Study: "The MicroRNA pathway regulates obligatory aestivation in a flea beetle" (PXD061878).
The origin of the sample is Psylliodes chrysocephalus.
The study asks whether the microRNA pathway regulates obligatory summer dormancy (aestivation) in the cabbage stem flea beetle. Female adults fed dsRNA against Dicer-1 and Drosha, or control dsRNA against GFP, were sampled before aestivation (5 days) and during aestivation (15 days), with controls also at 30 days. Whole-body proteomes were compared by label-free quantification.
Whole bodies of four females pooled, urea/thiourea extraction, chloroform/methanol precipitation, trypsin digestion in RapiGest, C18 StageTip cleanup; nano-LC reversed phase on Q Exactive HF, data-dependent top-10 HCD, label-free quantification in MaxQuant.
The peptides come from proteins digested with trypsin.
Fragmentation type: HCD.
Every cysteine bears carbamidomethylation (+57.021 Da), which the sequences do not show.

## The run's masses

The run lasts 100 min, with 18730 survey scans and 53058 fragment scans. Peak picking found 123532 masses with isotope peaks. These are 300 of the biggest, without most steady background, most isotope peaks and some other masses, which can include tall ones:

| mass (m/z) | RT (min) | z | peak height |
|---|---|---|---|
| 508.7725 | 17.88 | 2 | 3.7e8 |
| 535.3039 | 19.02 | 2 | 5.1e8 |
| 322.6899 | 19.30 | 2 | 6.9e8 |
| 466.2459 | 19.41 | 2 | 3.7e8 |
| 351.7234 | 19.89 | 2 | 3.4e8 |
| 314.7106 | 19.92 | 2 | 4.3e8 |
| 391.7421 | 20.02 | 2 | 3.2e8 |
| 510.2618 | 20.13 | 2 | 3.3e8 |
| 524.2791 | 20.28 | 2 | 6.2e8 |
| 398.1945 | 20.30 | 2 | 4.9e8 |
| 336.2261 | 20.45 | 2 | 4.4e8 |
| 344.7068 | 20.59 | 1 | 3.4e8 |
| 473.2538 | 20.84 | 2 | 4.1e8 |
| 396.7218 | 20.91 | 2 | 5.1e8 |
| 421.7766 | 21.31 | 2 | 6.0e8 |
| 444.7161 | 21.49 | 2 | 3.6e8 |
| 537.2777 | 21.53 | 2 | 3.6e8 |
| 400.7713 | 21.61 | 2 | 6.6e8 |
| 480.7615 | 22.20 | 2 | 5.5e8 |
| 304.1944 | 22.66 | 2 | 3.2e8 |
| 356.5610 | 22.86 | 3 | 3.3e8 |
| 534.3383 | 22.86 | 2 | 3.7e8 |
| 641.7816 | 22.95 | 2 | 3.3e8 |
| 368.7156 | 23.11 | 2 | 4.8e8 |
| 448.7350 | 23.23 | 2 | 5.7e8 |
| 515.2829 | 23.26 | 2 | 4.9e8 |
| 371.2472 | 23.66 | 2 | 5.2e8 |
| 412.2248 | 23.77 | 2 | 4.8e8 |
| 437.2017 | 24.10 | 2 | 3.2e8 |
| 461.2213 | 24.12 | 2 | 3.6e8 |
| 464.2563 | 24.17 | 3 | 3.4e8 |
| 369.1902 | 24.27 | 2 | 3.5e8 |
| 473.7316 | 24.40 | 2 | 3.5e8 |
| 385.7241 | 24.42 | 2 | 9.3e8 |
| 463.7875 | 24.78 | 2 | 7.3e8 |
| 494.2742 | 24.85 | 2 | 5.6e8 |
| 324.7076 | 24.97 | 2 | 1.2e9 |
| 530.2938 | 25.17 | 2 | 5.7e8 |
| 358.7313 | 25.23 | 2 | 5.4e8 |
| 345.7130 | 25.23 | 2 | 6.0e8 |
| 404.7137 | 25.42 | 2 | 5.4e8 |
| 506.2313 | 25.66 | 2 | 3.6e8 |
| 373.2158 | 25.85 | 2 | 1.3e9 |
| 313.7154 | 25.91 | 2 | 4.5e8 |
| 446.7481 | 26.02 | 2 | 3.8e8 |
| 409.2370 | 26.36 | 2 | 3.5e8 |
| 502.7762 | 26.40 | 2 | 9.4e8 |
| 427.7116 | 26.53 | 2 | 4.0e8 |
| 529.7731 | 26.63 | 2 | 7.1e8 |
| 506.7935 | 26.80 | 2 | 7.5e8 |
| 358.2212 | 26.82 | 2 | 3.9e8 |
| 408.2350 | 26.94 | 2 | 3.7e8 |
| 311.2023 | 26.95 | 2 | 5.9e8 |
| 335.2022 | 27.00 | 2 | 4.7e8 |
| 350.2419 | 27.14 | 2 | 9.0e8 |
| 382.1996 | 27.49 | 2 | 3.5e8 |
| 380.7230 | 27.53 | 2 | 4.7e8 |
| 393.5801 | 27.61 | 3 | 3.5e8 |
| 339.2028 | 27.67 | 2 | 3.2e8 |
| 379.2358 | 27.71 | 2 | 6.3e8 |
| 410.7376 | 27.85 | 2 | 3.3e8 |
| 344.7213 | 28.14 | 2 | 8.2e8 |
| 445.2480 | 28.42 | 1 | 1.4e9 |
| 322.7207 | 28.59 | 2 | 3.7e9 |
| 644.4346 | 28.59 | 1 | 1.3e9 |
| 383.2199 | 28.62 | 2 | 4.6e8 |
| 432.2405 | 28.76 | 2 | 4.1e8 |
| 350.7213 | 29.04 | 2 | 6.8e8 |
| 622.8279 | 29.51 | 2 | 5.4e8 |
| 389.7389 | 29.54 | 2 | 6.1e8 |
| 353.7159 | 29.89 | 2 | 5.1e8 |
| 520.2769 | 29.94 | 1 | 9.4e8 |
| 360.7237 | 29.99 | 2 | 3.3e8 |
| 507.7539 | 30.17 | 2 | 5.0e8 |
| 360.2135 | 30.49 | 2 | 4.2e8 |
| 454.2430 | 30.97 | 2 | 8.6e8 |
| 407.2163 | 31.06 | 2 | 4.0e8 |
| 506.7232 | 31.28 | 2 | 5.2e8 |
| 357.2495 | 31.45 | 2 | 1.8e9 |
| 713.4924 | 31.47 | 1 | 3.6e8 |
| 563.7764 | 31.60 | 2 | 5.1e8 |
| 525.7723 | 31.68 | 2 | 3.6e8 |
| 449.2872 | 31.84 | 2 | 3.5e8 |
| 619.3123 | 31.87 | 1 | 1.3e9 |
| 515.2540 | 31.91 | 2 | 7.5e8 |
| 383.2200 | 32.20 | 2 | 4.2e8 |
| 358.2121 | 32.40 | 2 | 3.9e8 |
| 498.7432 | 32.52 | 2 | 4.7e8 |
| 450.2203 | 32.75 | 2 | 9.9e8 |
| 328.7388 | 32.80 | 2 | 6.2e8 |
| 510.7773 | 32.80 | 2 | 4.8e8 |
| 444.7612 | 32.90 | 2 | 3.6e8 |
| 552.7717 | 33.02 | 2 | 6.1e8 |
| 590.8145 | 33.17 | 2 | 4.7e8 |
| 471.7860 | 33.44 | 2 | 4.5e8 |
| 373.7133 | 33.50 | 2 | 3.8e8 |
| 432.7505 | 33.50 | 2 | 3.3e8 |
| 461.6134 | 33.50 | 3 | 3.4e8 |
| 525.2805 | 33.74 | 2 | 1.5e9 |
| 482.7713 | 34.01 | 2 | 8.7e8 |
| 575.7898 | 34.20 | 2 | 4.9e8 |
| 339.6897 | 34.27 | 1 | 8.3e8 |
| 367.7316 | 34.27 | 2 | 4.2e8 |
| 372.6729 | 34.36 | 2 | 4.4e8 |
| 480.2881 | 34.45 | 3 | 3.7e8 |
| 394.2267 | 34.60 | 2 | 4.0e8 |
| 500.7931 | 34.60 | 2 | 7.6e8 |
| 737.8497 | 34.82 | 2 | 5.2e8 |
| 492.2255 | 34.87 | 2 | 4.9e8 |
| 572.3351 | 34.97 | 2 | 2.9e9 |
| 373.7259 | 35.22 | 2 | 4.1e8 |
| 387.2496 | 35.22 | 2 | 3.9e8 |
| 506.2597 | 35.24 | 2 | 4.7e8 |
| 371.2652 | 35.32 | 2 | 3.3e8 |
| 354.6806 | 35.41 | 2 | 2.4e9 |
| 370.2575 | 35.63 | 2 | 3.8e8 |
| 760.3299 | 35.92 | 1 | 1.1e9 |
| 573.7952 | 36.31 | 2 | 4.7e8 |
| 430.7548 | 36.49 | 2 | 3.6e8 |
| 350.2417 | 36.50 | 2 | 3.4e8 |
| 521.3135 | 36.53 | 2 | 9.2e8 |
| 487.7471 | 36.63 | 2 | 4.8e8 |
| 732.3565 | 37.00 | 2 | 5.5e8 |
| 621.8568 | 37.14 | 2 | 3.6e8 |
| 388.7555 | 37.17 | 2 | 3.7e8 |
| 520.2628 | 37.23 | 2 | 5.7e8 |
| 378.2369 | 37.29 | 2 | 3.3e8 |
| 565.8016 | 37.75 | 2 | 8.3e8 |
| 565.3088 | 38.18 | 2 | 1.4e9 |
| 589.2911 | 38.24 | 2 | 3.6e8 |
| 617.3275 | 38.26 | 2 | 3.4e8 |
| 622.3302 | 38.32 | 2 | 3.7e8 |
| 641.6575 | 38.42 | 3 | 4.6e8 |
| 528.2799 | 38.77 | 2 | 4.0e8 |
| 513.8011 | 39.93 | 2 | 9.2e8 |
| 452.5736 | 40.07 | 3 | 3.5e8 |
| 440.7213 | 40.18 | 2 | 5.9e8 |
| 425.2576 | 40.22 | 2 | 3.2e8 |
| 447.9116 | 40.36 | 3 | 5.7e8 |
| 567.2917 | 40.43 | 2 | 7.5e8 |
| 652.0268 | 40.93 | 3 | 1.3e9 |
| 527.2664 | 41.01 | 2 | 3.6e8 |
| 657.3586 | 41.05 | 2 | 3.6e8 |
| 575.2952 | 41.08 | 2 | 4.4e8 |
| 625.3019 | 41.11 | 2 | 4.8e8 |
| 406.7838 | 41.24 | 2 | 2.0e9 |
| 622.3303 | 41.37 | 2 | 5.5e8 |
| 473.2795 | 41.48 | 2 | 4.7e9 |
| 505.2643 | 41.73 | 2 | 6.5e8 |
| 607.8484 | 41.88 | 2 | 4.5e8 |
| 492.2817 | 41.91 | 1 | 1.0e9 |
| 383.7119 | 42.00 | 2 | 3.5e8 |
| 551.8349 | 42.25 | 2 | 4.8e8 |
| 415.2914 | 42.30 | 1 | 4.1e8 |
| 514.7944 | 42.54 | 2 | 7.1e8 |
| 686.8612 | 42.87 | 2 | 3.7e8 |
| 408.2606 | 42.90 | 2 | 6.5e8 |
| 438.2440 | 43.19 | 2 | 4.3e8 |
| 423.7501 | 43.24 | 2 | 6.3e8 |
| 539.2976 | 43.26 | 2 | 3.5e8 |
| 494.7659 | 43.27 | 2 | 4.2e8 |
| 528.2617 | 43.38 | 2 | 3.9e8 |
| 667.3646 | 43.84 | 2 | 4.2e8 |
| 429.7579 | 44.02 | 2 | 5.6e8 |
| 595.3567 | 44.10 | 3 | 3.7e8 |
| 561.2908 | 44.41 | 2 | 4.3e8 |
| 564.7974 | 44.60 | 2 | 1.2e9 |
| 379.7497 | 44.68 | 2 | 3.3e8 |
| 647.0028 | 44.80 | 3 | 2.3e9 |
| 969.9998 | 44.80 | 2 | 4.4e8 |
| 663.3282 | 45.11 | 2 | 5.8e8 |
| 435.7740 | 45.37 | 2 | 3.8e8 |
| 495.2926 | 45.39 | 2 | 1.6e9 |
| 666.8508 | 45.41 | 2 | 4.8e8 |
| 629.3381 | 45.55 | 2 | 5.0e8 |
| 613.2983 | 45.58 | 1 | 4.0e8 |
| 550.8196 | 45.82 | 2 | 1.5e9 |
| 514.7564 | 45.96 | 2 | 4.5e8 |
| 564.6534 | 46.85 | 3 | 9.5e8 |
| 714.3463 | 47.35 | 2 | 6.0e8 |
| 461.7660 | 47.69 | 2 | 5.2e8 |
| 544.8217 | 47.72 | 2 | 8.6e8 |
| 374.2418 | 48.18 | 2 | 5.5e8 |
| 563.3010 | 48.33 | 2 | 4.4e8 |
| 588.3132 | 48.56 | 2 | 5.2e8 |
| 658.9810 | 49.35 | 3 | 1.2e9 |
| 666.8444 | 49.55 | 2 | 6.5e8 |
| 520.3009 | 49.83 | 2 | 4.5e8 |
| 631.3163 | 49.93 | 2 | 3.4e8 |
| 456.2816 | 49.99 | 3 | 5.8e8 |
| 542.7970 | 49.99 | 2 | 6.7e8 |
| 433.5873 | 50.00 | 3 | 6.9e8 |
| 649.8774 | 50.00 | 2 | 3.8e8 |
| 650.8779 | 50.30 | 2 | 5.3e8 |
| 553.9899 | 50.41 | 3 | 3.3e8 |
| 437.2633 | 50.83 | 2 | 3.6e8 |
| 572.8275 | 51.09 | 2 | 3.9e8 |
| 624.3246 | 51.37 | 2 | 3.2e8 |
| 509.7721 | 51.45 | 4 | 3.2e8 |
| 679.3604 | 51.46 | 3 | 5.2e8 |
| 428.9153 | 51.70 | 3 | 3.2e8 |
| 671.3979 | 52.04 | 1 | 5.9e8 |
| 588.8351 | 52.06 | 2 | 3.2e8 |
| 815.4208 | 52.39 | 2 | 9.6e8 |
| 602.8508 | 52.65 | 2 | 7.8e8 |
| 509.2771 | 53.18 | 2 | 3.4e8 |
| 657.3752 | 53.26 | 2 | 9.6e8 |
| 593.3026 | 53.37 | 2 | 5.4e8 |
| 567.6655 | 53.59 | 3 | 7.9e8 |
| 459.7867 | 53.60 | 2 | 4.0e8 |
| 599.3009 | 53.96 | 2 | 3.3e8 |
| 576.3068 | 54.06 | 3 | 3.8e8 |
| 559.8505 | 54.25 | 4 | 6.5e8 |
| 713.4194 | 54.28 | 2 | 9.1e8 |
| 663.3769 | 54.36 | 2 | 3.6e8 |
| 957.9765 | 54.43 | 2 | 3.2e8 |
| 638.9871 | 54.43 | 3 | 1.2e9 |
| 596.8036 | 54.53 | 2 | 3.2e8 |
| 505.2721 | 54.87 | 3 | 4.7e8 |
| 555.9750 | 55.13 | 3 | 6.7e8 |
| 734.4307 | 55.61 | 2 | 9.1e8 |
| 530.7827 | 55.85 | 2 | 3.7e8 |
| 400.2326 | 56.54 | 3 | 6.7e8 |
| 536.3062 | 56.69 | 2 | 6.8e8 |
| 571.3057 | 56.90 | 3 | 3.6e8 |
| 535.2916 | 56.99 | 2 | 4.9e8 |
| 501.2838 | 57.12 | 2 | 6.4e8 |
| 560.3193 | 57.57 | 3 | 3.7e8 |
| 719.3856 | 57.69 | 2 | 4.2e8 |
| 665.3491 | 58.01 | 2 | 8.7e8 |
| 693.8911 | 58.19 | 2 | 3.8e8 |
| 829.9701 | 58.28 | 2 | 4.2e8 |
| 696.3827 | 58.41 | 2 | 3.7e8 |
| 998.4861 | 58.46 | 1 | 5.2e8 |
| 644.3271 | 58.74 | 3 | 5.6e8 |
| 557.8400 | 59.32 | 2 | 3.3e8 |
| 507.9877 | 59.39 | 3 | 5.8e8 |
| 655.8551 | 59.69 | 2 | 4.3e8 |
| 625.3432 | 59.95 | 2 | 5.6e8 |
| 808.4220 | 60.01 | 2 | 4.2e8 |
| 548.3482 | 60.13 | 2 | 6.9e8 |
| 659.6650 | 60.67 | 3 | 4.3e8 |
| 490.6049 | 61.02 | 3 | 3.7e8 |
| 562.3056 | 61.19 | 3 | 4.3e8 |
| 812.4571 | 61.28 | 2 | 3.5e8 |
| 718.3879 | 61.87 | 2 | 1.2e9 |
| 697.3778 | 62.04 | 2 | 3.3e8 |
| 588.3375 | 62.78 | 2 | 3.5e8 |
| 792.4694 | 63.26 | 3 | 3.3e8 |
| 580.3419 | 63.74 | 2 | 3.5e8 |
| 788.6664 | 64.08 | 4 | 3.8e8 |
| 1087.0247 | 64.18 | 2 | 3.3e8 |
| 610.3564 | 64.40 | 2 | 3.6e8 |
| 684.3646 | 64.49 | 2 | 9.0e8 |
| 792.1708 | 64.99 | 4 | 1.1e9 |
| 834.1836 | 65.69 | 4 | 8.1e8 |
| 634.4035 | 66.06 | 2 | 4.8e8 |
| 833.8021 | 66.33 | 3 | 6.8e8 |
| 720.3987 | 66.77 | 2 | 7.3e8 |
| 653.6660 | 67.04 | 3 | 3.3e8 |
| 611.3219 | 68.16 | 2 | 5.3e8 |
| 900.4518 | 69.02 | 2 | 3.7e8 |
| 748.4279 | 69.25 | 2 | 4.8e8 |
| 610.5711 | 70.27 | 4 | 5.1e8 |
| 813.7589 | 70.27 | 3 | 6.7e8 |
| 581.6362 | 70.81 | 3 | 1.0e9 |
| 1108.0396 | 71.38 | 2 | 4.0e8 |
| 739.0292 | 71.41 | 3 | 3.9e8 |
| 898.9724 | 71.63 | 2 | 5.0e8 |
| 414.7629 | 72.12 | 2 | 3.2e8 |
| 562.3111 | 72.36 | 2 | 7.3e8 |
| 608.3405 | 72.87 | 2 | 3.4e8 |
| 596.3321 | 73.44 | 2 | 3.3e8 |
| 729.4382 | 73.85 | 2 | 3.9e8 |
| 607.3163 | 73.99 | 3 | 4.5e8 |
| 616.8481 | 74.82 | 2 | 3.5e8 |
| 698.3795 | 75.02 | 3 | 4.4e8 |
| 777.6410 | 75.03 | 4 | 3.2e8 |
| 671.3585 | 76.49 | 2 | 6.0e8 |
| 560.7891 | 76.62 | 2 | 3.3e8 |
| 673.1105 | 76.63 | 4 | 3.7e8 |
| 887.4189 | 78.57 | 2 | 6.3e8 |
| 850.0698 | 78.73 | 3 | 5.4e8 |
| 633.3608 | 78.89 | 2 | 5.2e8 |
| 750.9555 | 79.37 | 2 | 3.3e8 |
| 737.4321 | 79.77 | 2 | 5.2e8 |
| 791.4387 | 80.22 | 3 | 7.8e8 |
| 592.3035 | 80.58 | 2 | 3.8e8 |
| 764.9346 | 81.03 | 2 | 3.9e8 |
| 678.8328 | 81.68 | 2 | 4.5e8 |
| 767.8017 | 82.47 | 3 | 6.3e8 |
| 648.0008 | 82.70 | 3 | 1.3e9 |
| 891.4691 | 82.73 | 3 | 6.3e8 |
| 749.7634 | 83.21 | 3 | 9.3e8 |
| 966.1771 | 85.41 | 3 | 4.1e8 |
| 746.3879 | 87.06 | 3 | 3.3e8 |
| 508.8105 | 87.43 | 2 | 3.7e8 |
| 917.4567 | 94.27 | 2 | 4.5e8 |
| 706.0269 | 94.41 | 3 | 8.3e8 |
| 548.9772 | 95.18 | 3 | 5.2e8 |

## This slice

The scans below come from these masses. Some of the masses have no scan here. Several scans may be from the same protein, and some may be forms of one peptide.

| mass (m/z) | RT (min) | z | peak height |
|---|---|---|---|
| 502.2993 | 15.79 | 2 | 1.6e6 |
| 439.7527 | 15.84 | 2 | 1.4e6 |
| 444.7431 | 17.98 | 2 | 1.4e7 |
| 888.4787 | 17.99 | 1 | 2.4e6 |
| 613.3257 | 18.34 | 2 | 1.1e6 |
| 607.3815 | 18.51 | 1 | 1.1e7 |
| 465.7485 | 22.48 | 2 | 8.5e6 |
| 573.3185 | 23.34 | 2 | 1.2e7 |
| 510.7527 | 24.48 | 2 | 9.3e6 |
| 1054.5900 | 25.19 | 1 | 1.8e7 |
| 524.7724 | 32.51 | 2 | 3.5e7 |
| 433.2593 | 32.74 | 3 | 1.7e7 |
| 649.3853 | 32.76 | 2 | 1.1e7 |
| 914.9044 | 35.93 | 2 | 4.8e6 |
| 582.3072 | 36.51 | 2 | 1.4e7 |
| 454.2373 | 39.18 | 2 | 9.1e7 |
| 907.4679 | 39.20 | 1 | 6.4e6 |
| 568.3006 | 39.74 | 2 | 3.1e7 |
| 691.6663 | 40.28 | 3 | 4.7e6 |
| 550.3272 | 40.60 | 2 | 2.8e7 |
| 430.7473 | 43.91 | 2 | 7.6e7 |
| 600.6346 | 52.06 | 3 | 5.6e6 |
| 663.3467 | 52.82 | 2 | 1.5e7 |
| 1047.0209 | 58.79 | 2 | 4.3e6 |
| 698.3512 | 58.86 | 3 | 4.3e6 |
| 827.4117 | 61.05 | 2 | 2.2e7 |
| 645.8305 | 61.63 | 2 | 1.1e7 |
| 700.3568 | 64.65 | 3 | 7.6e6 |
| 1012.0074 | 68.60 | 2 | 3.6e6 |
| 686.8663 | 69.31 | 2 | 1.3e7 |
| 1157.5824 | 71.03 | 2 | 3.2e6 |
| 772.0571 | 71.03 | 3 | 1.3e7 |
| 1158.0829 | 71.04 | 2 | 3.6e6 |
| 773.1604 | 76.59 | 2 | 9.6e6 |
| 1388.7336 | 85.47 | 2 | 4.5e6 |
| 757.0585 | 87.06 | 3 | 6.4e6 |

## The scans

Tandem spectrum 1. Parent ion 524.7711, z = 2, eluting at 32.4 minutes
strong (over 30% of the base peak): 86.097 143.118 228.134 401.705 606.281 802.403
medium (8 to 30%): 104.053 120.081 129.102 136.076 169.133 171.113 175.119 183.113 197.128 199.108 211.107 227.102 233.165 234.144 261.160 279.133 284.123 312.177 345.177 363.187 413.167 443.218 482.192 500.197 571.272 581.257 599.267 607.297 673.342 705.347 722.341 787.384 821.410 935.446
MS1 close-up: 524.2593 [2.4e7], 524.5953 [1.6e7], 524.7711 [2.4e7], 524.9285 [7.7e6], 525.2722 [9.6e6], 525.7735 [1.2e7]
Peak assignments: imm L/I (86.10), imm M (104.05), y_1-18 (129.10), b_2-17 (211.11), b_2 (228.13), y_2 (234.14), y_3-18 (345.18), y_3 (363.19), y_6 (722.34), y_7 (821.41), y_8 (935.45)
Candidate: LNVDMIESK
Confidence: 99%
Likely co-fragmented peptide: GLPEGESVPVYMHR, charge 3, m/z 524.26; its peaks: b_2 (171.11), y_1 (175.12), y_2 (312.18), y_3 (443.22), y_4 (606.28), y_5 (705.35), y_6 (802.40)

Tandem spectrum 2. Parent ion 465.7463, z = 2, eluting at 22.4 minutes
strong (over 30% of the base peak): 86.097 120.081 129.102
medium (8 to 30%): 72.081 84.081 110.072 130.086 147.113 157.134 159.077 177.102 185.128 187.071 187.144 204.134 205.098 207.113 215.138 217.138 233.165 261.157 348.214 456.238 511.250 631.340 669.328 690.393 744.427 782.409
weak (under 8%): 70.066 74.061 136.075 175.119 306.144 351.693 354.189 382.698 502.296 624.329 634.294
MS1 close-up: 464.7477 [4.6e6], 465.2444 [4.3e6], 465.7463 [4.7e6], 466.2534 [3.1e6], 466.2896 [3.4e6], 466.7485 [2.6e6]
Peak assignments: imm T (74.06), imm K-17 (84.08), imm L/I (86.10), imm F (120.08), y_1-18 (129.10), y_1-17 (130.09), imm Y (136.08), y_1 (147.11), int. GT (159.08), a_2 (177.10), int. TI-28 (187.14), b_2 (205.10), int. TI (215.14), y_2 (261.16), b_3 (306.14), y_6-18(2+) (354.19), y_7-18(2+) (382.70), precursor-18(2+) (456.24), y_4 (511.25), y_5 (624.33), b_6 (669.33), y_7 (782.41)
Candidate: FGTISYNK selected as M+1
Confidence: 90%

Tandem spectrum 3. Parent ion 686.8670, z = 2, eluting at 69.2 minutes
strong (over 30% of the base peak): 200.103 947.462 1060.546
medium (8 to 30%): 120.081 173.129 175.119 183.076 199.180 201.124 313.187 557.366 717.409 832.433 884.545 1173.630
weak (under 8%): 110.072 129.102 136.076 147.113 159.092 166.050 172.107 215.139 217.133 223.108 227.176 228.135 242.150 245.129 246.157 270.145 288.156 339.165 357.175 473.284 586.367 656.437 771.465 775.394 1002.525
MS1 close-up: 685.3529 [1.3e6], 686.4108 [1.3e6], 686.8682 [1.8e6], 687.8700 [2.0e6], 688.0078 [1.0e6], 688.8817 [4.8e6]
Peak assignments: a_2 (172.11), y_1 (175.12), b_2-17 (183.08), int. IL-28 (199.18), b_2 (200.10), int. IL (227.18), int. LN (228.14), int. QI (242.15), y_2 (246.16), b_3 (313.19), y_4 (473.28), y_5 (586.37), y_6 (717.41), y_7 (832.43), y_8 (947.46), y_9 (1060.55), y_10 (1173.63)
Candidate: AQILDDMLNLAR
Confidence: 99%

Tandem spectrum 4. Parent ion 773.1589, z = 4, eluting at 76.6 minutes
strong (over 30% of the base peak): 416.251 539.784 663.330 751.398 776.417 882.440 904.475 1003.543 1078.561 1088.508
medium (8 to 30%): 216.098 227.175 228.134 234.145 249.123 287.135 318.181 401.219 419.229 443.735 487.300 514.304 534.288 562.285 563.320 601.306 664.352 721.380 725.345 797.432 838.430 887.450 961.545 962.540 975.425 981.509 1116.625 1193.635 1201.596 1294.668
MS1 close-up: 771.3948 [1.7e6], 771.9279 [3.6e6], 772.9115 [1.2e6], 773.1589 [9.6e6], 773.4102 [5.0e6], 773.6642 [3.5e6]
Peak assignments: int. ANT (287.14), b_3 (318.18), b_4-18 (401.22), y_4 (416.25), b_4 (419.23), b_5-18 (514.30), y_10(2+) (539.78), y_5 (563.32), y_7 (751.40), b_15-18(2+) (797.43), y_8 (882.44), y_9 (981.51), y_10 (1078.56)
Candidate: AVFTLTLQHPVGFEAIANTPVMSTFPTAK selected as M+1
Confidence: 75%
Also possible: AVFTLTLQHPVGFEAIAN[Deamidated]TPVMSTFPTAK [10%]; another sequence or form [15%]

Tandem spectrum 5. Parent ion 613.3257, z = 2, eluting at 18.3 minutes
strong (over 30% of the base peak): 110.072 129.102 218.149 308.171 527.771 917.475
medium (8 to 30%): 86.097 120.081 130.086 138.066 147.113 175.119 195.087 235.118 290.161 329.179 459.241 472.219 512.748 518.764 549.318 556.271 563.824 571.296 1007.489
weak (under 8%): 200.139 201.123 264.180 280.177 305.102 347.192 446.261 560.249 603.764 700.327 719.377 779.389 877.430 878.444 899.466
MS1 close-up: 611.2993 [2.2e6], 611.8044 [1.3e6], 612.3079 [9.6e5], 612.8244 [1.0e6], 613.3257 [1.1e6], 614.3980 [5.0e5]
Peak assignments: imm L/I (86.10), imm H (110.07), y_1-18 (129.10), y_1-17 (130.09), y_1 (147.11), int. GH (195.09), y_2-18 (200.14), y_2-17 (201.12), y_2 (218.15), int. HP (235.12), y_5(2+) (280.18), b_3-18 (290.16), b_3 (308.17), y_3-18 (329.18), y_3 (347.19), y_4 (446.26), y_8(2+) (459.24), int. PTCI (472.22), y_9-18(2+) (518.76), y_9(2+) (527.77), y_6 (719.38), b_7 (779.39), b_8 (878.44), y_8-18 (899.47), y_8 (917.48), b_9 (1007.49)
Candidate: LGHPTCIVEAK selected as M+1
Confidence: 99%

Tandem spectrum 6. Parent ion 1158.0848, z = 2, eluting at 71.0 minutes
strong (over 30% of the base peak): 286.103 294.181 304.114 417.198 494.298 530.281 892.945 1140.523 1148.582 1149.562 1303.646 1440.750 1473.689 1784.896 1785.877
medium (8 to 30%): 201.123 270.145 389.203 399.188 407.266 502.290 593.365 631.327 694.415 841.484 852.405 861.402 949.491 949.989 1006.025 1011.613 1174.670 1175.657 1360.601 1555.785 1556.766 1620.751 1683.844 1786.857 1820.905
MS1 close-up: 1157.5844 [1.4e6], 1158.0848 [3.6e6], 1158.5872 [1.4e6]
Peak assignments: int. TV (201.12), b_3-18 (286.10), y_2 (294.18), b_3 (304.11), a_4 (389.20), b_4-18 (399.19), y_3 (407.27), b_4 (417.20), y_4 (494.30), a_5 (502.29), b_5 (530.28), y_5 (593.37), b_6 (631.33), y_6 (694.42), y_7 (841.48), b_15-18(2+) (852.41), b_15(2+) (861.40), y_15(2+) (892.95), y_16(2+) (949.49), y_16(2+) 13C (949.99), y_17(2+) (1006.03), b_10 (1140.52), precursor-18(2+) (1148.58), b_12 (1360.60), y_12 (1440.75), b_13 (1473.69), y_13 (1555.79), b_14 (1620.75), y_14 (1683.84), y_15 (1784.90)
Candidate: SSELITQDHEYGLFTVSLFK selected as M+1
Confidence: 99%

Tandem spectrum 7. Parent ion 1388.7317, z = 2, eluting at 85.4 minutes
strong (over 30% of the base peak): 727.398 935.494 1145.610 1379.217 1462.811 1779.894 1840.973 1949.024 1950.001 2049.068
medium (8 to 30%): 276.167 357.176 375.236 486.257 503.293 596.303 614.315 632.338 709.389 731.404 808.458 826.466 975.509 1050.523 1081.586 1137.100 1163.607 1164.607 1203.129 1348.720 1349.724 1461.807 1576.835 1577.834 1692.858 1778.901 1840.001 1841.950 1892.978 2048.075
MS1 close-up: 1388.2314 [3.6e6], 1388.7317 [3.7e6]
Peak assignments: y_2 (276.17), int. LDQ (357.18), y_3 (375.24), b_5 (486.26), y_4 (503.29), b_6-18 (596.30), b_6 (614.32), y_5 (632.34), b_7-18 (709.39), b_7 (727.40), y_6 (731.40), b_8-18 (808.46), b_8 (826.47), y_8 (935.49), y_9 (1050.52), y_10 (1163.61), y_10 13C (1164.61), y_12 (1348.72), y_12 13C (1349.72), precursor-17(2+) (1379.22), y_13 (1461.81), y_13 13C (1462.81), y_14 (1576.84), y_14 13C (1577.83), y_16 (1778.90), y_16 13C (1779.89), y_19 (2048.08), y_19 13C (2049.07)
Candidate: VGTLDQLVGLSDDLGKLDGFVEQVTR selected as M+2
Confidence: 99%

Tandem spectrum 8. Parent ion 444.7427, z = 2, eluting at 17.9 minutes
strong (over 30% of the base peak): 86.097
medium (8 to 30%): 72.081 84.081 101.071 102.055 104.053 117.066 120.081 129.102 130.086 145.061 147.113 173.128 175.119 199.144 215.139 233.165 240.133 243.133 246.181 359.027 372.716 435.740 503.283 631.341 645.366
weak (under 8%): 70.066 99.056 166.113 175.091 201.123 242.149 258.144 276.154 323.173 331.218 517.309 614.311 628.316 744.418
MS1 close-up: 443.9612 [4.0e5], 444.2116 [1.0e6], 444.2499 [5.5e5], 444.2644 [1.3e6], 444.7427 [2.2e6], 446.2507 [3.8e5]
Peak assignments: imm K-17 (84.08), imm L/I (86.10), imm Q (101.07), imm E (102.06), a_2 (117.07), y_1-18 (129.10), y_1-17 (130.09), b_2 (145.06), y_1 (147.11), int. SL-28 (173.13), int. SL (201.12), int. LE-28 (215.14), b_3-18 (240.13), int. LQ (242.15), int. LE (243.13), b_3 (258.14), y_2 (276.15), y_6(2+) (372.72), precursor-18(2+) (435.74), y_4 (503.28), y_5-17 (614.31), y_5 (631.34), y_6 (744.42)
Candidate: GSLQNLEK
Confidence: 99%

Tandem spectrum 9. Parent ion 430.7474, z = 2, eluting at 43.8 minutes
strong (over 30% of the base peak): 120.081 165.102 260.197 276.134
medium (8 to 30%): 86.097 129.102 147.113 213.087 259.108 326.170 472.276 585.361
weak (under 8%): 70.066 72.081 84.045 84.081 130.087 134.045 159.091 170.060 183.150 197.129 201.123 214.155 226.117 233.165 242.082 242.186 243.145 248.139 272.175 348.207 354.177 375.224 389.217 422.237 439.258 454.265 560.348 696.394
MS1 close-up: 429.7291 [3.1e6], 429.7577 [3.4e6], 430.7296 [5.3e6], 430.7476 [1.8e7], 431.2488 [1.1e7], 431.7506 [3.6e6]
Peak assignments: imm P (70.07), imm Q-17 (84.05), imm K-17 (84.08), imm L/I (86.10), imm F (120.08), y_1-18 (129.10), y_1-17 (130.09), y_1 (147.11), int. PD (213.09), y_2-18 (242.19), a_2 (248.14), b_2-17 (259.11), y_2 (260.20), b_2 (276.13), int. IPD (326.17), y_6-18(2+) (348.21), y_3 (375.22), b_3 (389.22), precursor-17(2+) (422.24), int. IPDL (439.26), y_4-18 (454.27), y_4 (472.28), y_5 (585.36), y_6-17 (696.39)
Candidate: FQIPDLK
Confidence: 99%

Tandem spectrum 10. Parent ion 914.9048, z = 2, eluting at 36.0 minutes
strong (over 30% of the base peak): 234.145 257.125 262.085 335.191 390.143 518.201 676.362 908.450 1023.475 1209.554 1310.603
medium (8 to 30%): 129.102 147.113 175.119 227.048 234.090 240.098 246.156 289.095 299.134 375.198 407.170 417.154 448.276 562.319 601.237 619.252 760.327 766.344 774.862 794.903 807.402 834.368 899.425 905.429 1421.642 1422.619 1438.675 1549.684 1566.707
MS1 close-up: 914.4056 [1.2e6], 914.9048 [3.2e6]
Peak assignments: y_1-18 (129.10), y_1 (147.11), a_2 (234.09), y_2 (234.15), int. QQ (257.13), b_2 (262.09), int. CQ (289.10), y_3 (335.19), b_3 (390.14), int. CQQ (417.15), y_4 (448.28), b_4 (518.20), y_5 (562.32), b_5-18 (601.24), b_5 (619.25), y_6 (676.36), y_13-18(2+) (774.86), y_7 (807.40), y_8 (908.45), y_9 (1023.48), y_10 (1209.55), y_11 (1310.60), y_12-17 (1421.64), y_13-17 (1549.68), y_13 (1566.71)
Candidate: TCQQTWDTMNNLTSK selected as M+1
Confidence: 99%

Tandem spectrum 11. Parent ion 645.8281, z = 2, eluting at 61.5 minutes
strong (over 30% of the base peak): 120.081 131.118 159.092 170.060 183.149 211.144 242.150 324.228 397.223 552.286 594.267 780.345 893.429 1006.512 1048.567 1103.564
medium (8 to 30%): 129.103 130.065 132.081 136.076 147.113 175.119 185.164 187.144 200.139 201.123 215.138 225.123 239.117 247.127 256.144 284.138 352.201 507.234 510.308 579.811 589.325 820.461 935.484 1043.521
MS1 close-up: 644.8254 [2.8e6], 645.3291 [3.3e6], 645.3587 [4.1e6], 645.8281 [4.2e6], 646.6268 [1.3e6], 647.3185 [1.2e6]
Peak assignments: imm W (159.09), y_1 (175.12), int. PL-28 (183.15), int. PL (211.14), a_2 (256.14), b_2 (284.14), int. PLL (324.23), b_3 (397.22), y_4 (507.23), b_4 (510.31), y_9(2+) (552.29), y_5 (594.27), y_6 (780.35), y_7 (893.43), y_8 (1006.51), y_9 (1103.56)
Candidate: WPLLWSTACR selected as M+1
Confidence: 99%

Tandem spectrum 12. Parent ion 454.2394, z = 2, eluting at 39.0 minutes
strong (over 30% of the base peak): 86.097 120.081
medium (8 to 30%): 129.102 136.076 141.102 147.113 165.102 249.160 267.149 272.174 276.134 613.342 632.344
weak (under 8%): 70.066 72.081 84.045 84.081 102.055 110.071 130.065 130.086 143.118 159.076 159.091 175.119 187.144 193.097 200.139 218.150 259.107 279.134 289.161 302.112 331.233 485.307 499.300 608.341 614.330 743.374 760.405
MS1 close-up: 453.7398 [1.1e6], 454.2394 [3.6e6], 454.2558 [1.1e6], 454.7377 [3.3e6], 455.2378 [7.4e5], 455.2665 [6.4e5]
Peak assignments: imm Q-17 (84.05), imm K-17 (84.08), imm L/I (86.10), imm F (120.08), y_1-18 (129.10), y_1-17 (130.09), y_1 (147.11), imm W (159.09), y_2-18 (200.14), y_2 (218.15), b_2-17 (259.11), b_2 (276.13), int. WD (302.11), y_3 (331.23), y_5-18 (614.33), y_5 (632.34), y_6-17 (743.37), y_6 (760.41)
Candidate: FQWDIAK
Confidence: 99%

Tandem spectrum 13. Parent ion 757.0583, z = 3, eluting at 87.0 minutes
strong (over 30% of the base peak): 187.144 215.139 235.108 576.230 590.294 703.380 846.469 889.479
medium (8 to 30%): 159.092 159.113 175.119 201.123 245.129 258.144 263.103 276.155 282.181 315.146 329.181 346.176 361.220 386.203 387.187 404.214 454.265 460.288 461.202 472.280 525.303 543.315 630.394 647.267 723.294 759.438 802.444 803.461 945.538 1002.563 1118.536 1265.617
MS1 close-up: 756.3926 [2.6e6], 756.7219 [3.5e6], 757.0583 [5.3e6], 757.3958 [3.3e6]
Peak assignments: imm W (159.09), a_2 (187.14), int. IS (201.12), b_2 (215.14), int. DF-28 (235.11), int. PF (245.13), y_2-18 (258.14), int. DF (263.10), y_2 (276.16), int. WQ (315.15), int. TGVA (329.18), int. PFT (346.18), y_3-18 (386.20), y_3-17 (387.19), y_3 (404.21), b_5-18 (454.27), int. PFTD (461.20), b_5 (472.28), b_6-18 (525.30), b_6 (543.32), int. PFTDD (576.23), y_4 (590.29), y_5 (703.38), int. PFTDDF (723.29), y_6 (802.44), y_7 (889.48), y_8 (1002.56), b_11 (1118.54), b_12 (1265.62)
Candidate: TLTGVAPFTDDFISVLWQEK selected as M+2
Confidence: 99%

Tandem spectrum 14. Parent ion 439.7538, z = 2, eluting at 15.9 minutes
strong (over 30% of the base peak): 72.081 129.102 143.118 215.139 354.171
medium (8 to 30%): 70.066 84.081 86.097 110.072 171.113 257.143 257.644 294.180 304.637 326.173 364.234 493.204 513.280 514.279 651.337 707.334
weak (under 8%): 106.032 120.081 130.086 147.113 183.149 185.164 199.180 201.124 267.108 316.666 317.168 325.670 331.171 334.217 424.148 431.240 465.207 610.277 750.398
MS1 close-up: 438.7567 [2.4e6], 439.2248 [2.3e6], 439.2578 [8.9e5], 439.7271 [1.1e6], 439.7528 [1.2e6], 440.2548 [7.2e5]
Peak assignments: imm V (72.08), imm K-17 (84.08), imm F (120.08), y_1-18 (129.10), y_1-17 (130.09), y_1 (147.11), y_2 (294.18), y_5-18(2+) (317.17), y_5(2+) (326.17), precursor-17(2+) (431.24), y_5 (651.34), y_6 (750.40)
Candidate: KVVEEFK
Confidence: 95%

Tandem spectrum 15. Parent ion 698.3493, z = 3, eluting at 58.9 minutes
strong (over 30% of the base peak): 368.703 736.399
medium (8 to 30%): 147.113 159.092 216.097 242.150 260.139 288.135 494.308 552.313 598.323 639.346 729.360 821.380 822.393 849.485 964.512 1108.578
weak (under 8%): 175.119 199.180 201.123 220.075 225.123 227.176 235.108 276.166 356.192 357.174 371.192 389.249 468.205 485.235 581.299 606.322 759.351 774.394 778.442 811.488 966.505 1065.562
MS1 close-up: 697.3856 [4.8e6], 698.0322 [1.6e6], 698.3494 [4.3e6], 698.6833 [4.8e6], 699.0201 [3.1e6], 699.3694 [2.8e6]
Peak assignments: y_1 (175.12), int. NT (216.10), b_2-17 (225.12), b_2 (242.15), y_2 (276.17), int. ENL (357.17), y_6(2+) (368.70), b_3 (371.19), y_3 (389.25), b_4-17 (468.21), b_4 (485.24), y_4 (552.31), b_5-17 (581.30), b_5 (598.32), y_5 (639.35), b_6 (729.36), y_6 (736.40), y_7 (849.49), y_8 (964.51), y_9 (1065.56)
Candidate: LQENLMANNTDLPSYLTR
Confidence: 99%

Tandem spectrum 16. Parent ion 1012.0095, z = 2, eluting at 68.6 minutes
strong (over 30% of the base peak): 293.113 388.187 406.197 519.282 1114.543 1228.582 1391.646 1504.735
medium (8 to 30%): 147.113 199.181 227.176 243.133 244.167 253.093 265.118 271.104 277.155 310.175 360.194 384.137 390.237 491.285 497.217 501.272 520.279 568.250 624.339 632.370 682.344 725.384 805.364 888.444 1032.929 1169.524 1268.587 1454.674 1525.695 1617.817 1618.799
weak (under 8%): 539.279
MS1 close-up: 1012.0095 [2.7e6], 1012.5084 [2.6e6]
Peak assignments: y_1 (147.11), int. LL-28 (199.18), int. LL (227.18), a_2 (265.12), int. YL (277.16), b_2 (293.11), y_2 (310.18), b_3-18 (388.19), int. YLL (390.24), b_3 (406.20), a_4 (491.29), b_4-18 (501.27), b_4 (519.28), y_4-17 (520.28), y_5 (624.34), b_5 (632.37), y_6 (725.38), y_7 (888.44), y_9 (1114.54), y_10 (1228.58), y_11 (1391.65), y_12 (1504.74), y_13 (1617.82)
Candidate: EYLLIYNPEYTSNLYK
Confidence: 99%

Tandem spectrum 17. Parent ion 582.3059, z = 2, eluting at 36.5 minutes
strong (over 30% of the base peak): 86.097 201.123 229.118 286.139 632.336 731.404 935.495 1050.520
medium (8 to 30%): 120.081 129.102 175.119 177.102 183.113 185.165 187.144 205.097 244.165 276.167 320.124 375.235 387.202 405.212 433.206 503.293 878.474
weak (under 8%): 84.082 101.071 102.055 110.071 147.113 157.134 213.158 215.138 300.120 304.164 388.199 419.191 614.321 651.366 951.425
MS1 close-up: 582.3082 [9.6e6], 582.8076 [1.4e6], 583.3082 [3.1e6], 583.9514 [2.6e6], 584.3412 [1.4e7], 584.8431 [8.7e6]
Peak assignments: imm L/I (86.10), imm Q (101.07), imm E (102.06), imm F (120.08), y_1 (175.12), int. GF-28 (177.10), a_2 (201.12), int. GF (205.10), b_2 (229.12), y_2 (276.17), b_3 (286.14), int. GFV (304.16), int. DGF (320.12), y_3 (375.24), a_4 (405.21), int. DGFV (419.19), b_4 (433.21), y_4 (503.29), y_5-18 (614.32), y_5 (632.34), y_6 (731.40), y_7 (878.47), y_8 (935.50), y_9 (1050.52)
Candidate: LDGFVEQVTR
Confidence: 99%

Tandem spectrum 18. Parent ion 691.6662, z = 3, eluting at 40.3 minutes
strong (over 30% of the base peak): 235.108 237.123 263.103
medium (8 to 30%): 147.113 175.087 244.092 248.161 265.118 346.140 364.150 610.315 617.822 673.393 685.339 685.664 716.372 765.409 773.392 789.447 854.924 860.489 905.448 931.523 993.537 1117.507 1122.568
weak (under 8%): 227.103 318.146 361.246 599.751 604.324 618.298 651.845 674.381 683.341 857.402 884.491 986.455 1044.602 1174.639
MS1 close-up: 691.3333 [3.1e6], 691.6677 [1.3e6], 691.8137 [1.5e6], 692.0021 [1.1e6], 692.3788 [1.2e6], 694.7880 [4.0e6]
Peak assignments: y_1 (147.11), a_2 (235.11), int. TY-28 (237.12), int. NE (244.09), y_2 (248.16), b_2 (263.10), int. TY (265.12), b_3-18 (346.14), y_3 (361.25), b_3 (364.15), y_12(2+) (651.85), y_13(2+) (716.37), y_14(2+) (773.39), y_7 (789.45), y_15(2+) (854.92), y_8 (860.49), y_16(2+) (905.45), y_9 (931.52), y_10 (1044.60)
Candidate: DFTYNEEELAAGKNEITK selected as M+1
Confidence: 99%

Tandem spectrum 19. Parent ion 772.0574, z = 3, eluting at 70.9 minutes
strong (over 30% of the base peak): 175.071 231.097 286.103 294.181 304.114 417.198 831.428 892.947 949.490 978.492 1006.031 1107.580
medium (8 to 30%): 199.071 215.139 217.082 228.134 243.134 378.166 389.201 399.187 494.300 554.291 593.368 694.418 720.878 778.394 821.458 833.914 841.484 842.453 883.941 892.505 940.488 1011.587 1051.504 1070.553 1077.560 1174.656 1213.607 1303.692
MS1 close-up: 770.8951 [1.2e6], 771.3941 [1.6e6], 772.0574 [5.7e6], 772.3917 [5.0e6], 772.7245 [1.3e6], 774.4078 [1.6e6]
Peak assignments: b_2 (175.07), int. SE-18 (199.07), int. IT (215.14), int. SE (217.08), int. EL (243.13), b_3-18 (286.10), y_2 (294.18), b_3 (304.11), a_4 (389.20), b_4-18 (399.19), b_4 (417.20), y_4 (494.30), y_5 (593.37), y_6 (694.42), y_12(2+) (720.88), y_13(2+) (778.39), y_14-17(2+) (833.91), y_7 (841.48), y_15-18(2+) (883.94), y_15(2+) (892.95), y_16-18(2+) (940.49), y_16(2+) (949.49), y_17(2+) (1006.03), y_9 (1011.59), y_18(2+) (1070.55), y_10 (1174.66), y_11 (1303.69)
Candidate: SSELITQDHEYGLFTVSLFK
Confidence: 99%

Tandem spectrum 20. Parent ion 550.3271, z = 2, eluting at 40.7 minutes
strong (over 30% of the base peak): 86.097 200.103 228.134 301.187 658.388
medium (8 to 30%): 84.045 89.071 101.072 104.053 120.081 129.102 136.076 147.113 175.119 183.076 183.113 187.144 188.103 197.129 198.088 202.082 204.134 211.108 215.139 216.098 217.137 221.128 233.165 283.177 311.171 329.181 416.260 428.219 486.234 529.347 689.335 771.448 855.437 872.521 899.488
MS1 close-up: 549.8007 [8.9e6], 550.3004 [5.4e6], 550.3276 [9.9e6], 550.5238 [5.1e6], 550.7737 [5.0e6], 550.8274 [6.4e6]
Peak assignments: imm E-18 (84.05), imm L/I (86.10), imm Q (101.07), y_1 (175.12), int. TI-28 (187.14), int. NT-28 (188.10), int. TI-18 (197.13), int. NT-18 (198.09), b_2-17 (211.11), int. TI (215.14), int. NT (216.10), b_2 (228.13), a_3 (301.19), b_3-18 (311.17), b_3 (329.18), y_3 (416.26), y_4 (529.35), y_5 (658.39), y_7 (872.52)
Candidate: LNTIEILQR
Confidence: 99%

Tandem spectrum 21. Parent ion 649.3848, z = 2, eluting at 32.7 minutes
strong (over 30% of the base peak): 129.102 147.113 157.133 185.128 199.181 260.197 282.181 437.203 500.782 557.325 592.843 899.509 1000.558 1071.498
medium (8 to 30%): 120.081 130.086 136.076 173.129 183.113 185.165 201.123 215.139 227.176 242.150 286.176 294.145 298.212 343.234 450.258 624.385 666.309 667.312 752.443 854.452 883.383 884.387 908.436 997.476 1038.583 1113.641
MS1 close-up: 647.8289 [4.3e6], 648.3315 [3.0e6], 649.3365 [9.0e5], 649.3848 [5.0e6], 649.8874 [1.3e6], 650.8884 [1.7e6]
Peak assignments: imm F (120.08), y_1-18 (129.10), y_1-17 (130.09), y_1 (147.11), a_2 (157.13), b_2 (185.13), int. LT (215.14), y_2 (260.20), int. ALT (286.18), b_3 (298.21), y_7(2+) (450.26), y_8(2+) (500.78), y_9(2+) (557.33), y_10(2+) (592.84), y_5 (624.39), y_6 (752.44), y_7 (899.51), y_8 (1000.56), y_9 (1113.64)
Candidate: IALTFQHQVLK
Confidence: 99%

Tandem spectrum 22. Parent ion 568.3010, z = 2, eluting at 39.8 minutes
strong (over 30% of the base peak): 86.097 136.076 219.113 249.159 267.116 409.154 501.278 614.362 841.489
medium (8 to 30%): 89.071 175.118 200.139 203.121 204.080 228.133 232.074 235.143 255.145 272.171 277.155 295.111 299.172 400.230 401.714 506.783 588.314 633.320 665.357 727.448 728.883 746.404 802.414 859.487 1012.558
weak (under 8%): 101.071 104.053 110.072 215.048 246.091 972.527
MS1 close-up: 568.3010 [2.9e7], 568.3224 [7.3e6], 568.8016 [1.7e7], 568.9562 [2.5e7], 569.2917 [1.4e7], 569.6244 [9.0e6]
Peak assignments: imm L/I (86.10), imm M (104.05), imm Y (136.08), y_1 (175.12), int. NL-28 (200.14), int. NL (228.13), int. MN (246.09), y_2-17 (255.15), a_2 (267.12), y_2 (272.17), b_2 (295.11), y_6-17(2+) (299.17), y_4 (400.23), b_3 (409.15), y_5 (501.28), y_6 (614.36), y_7 (727.45), y_8 (841.49), y_9 (972.53)
Candidate: YMNLLTGAPR
Confidence: 99%

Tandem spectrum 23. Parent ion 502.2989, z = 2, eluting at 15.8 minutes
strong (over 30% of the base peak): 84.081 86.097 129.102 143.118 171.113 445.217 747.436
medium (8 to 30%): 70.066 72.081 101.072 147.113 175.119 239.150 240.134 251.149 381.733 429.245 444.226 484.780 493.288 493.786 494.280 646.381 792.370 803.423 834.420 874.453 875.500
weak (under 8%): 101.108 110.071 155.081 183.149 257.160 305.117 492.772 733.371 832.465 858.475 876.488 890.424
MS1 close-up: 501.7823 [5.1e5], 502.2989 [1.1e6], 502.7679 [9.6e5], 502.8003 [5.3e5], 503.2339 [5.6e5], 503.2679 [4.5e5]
Peak assignments: imm K-17 (84.08), imm L/I (86.10), imm Q (101.07), a_1 (101.11), y_1 (175.12), b_2-18 (239.15), b_2-17 (240.13), b_2 (257.16), y_8-18(2+) (429.25), precursor-18(2+) (493.29), precursor-17(2+) (493.79), y_6 (646.38), y_7 (747.44), y_8-17 (858.48), y_8 (875.50)
Candidate: KQTGSLLTR
Confidence: 90%

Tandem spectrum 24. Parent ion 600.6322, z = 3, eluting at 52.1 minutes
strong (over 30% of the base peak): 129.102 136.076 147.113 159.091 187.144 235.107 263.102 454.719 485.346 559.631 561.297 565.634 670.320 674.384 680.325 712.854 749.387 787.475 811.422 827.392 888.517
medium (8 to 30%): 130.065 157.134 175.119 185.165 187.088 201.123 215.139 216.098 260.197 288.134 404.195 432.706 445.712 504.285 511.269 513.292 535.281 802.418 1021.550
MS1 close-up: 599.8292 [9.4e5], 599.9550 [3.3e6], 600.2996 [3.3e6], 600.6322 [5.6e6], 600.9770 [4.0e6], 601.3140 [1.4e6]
Peak assignments: y_1-18 (129.10), y_1 (147.11), int. GSA (216.10), a_2 (235.11), b_2 (263.10), y_4 (485.35), y_13(2+) (712.85), b_15(2+) (827.39), y_8 (1021.55)
Candidate: DFIGSAGMCFTQPLKK
Confidence: 90%

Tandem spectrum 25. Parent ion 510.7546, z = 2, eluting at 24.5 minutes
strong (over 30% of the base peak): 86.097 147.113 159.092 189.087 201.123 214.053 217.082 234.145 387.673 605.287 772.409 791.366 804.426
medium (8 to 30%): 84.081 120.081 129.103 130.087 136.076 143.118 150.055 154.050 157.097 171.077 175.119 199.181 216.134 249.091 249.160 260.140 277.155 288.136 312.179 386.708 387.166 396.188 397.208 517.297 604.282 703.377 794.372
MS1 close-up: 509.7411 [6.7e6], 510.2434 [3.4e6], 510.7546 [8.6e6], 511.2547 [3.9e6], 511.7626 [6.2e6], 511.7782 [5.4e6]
Peak assignments: imm K-17 (84.08), imm L/I (86.10), y_1-18 (129.10), y_1-17 (130.09), y_1 (147.11), imm W (159.09), a_2 (189.09), b_2 (217.08), y_4 (517.30), y_5 (703.38), y_6 (804.43)
Candidate: SETWEQIK
Confidence: 85%
Also possible: another sequence or form [15%]

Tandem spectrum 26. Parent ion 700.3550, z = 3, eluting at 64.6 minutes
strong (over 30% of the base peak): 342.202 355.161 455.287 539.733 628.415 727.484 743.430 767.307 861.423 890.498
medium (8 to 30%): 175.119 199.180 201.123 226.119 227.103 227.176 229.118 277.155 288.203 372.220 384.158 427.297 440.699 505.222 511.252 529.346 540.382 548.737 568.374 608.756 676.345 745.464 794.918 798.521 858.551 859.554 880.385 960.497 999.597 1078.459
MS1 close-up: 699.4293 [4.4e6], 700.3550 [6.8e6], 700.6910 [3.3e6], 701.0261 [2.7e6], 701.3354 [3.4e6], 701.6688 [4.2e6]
Peak assignments: y_2-17 (201.12), y_7(2+) (372.22), b_6(2+) (384.16), b_7(2+) (440.70), b_8(2+) (505.22), b_9-18(2+) (539.73), b_9(2+) (548.74), y_7 (743.43), b_6 (767.31), b_7 (880.39), y_8 (890.50), b_9-18 (1078.46)
Candidate: HHFSEELESLFPTVDLAK
Confidence: 90%

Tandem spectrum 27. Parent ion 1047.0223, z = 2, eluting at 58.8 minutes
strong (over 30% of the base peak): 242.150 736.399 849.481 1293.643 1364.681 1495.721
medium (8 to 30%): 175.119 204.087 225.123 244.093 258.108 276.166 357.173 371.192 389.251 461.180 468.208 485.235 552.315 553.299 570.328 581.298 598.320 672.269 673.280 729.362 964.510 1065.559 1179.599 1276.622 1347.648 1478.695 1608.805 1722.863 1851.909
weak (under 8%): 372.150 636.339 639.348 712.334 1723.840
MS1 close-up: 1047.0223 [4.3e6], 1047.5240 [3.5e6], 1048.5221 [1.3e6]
Same neutral mass as scan 15, at another charge and at about the same time. The peaks in common include scan 15's y_2, y_3, y_4, y_5, y_6, y_7, y_8 and y_9.
Peak assignments: y_1 (175.12), b_2-17 (225.12), b_2 (242.15), int. EN (244.09), int. QE (258.11), y_2 (276.17), b_3 (371.19), int. QEN (372.15), y_3 (389.25), b_4-17 (468.21), b_4 (485.24), y_4 (552.32), a_5 (570.33), b_5-17 (581.30), b_5 (598.32), y_5 (639.35), b_6-17 (712.33), b_6 (729.36), y_6 (736.40), y_7 (849.48), y_8 (964.51), y_9 (1065.56), y_10 (1179.60), y_11-17 (1276.62), y_11 (1293.64), y_12-17 (1347.65), y_12 (1364.68), y_13-17 (1478.70), y_13 (1495.72), y_14 (1608.81), y_15 (1722.86)
Candidate: LQENLMANNTDLPSYLTR
Confidence: 99%

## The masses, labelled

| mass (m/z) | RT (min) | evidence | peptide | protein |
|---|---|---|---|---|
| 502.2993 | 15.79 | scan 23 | KQTGSLLTR | V-type proton ATPase subunit C (A0A9P0D8M1) |
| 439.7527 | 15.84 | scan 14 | KVVEEFK | V-type proton ATPase subunit C (A0A9P0D8M1) |
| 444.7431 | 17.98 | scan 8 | GSLQNLEK | V-type proton ATPase subunit C (A0A9P0D8M1) |
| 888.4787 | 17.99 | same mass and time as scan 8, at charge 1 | GSLQNLEK | V-type proton ATPase subunit C (A0A9P0D8M1) |
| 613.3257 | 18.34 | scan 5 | LGHPTCIVEAK selected as M+1 | Aminopeptidase (A0A9P0D703) |
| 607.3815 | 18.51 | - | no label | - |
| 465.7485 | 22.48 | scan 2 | FGTISYNK selected as M+1 | Aminopeptidase (A0A9P0D703) |
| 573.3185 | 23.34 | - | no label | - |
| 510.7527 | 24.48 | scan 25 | SETWEQIK | MICOS complex subunit MIC60 (A0A9P0D8Y2) |
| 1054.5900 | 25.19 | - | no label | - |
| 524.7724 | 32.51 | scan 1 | LNVDMIESK | V-type proton ATPase subunit C (A0A9P0D8M1) |
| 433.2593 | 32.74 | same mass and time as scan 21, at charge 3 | IALTFQHQVLK | MICOS complex subunit MIC60 (A0A9P0D8Y2) |
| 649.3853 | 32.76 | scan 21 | IALTFQHQVLK | MICOS complex subunit MIC60 (A0A9P0D8Y2) |
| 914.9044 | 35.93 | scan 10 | TCQQTWDTMNNLTSK selected as M+1 | V-type proton ATPase subunit C (A0A9P0D8M1) |
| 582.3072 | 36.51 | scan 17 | LDGFVEQVTR | V-type proton ATPase subunit C (A0A9P0D8M1) |
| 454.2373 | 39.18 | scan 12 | FQWDIAK | V-type proton ATPase subunit C (A0A9P0D8M1) |
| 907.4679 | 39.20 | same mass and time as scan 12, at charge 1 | FQWDIAK | V-type proton ATPase subunit C (A0A9P0D8M1) |
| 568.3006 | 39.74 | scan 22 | YMNLLTGAPR | MICOS complex subunit MIC60 (A0A9P0D8Y2) |
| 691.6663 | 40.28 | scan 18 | DFTYNEEELAAGKNEITK selected as M+1 | V-type proton ATPase subunit C (A0A9P0D8M1) |
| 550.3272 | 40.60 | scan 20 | LNTIEILQR | MICOS complex subunit MIC60 (A0A9P0D8Y2) |
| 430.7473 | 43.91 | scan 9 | FQIPDLK | V-type proton ATPase subunit C (A0A9P0D8M1) |
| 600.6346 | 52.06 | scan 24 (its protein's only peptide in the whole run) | DFIGSAGMCFTQPLKK | Endophilin-A (A0A9P0CEV9) (rests on one peptide) |
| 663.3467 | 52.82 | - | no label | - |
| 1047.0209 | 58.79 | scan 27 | LQENLMANNTDLPSYLTR | V-type proton ATPase subunit C (A0A9P0D8M1) |
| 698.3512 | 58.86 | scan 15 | LQENLMANNTDLPSYLTR | V-type proton ATPase subunit C (A0A9P0D8M1) |
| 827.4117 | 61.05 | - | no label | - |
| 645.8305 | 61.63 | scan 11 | WPLLWSTACR selected as M+1 | Aminopeptidase (A0A9P0D703) |
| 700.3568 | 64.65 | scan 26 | HHFSEELESLFPTVDLAK | MICOS complex subunit MIC60 (A0A9P0D8Y2) |
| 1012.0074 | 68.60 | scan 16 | EYLLIYNPEYTSNLYK | Aminopeptidase (A0A9P0D703) |
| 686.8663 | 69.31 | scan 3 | AQILDDMLNLAR | Aminopeptidase (A0A9P0D703) |
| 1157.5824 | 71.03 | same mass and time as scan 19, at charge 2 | SSELITQDHEYGLFTVSLFK | V-type proton ATPase subunit C (A0A9P0D8M1) |
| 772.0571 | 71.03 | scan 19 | SSELITQDHEYGLFTVSLFK | V-type proton ATPase subunit C (A0A9P0D8M1) |
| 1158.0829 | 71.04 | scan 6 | SSELITQDHEYGLFTVSLFK selected as M+1 | V-type proton ATPase subunit C (A0A9P0D8M1) |
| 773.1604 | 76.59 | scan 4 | AVFTLTLQHPVGFEAIANTPVMSTFPTAK selected as M+1 (uncertain) | Aminopeptidase (A0A9P0D703) |
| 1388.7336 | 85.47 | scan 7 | VGTLDQLVGLSDDLGKLDGFVEQVTR selected as M+2 | V-type proton ATPase subunit C (A0A9P0D8M1) |
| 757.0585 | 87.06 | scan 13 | TLTGVAPFTDDFISVLWQEK selected as M+2 | MICOS complex subunit MIC60 (A0A9P0D8Y2) |

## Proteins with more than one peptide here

- Scans 1, 6, 7, 8, 9, 10, 12, 14, 15, 17, 18, 19, 23 and 27: 12 peptides of V-type proton ATPase subunit C (PSYICH_LOCUS14409, A0A9P0D8M1). These scans cover residues 76-90, 100-132, 149-173, 210-226, 274-300, 312-329 and 438-446 of its 447 residues.
- Scans 2, 3, 4, 5, 11 and 16: 6 peptides of Aminopeptidase (PSYICH_LOCUS13105, A0A9P0D703). These scans cover residues 186-214, 318-333, 425-432, 608-619 and 699-719 of its 930 residues.
- Scans 13, 20, 21, 22, 25 and 26: 6 peptides of MICOS complex subunit MIC60 (PSYICH_LOCUS14393, A0A9P0D8Y2). These scans cover residues 85-104, 251-258, 344-361, 431-441, 655-663 and 679-688 of its 723 residues.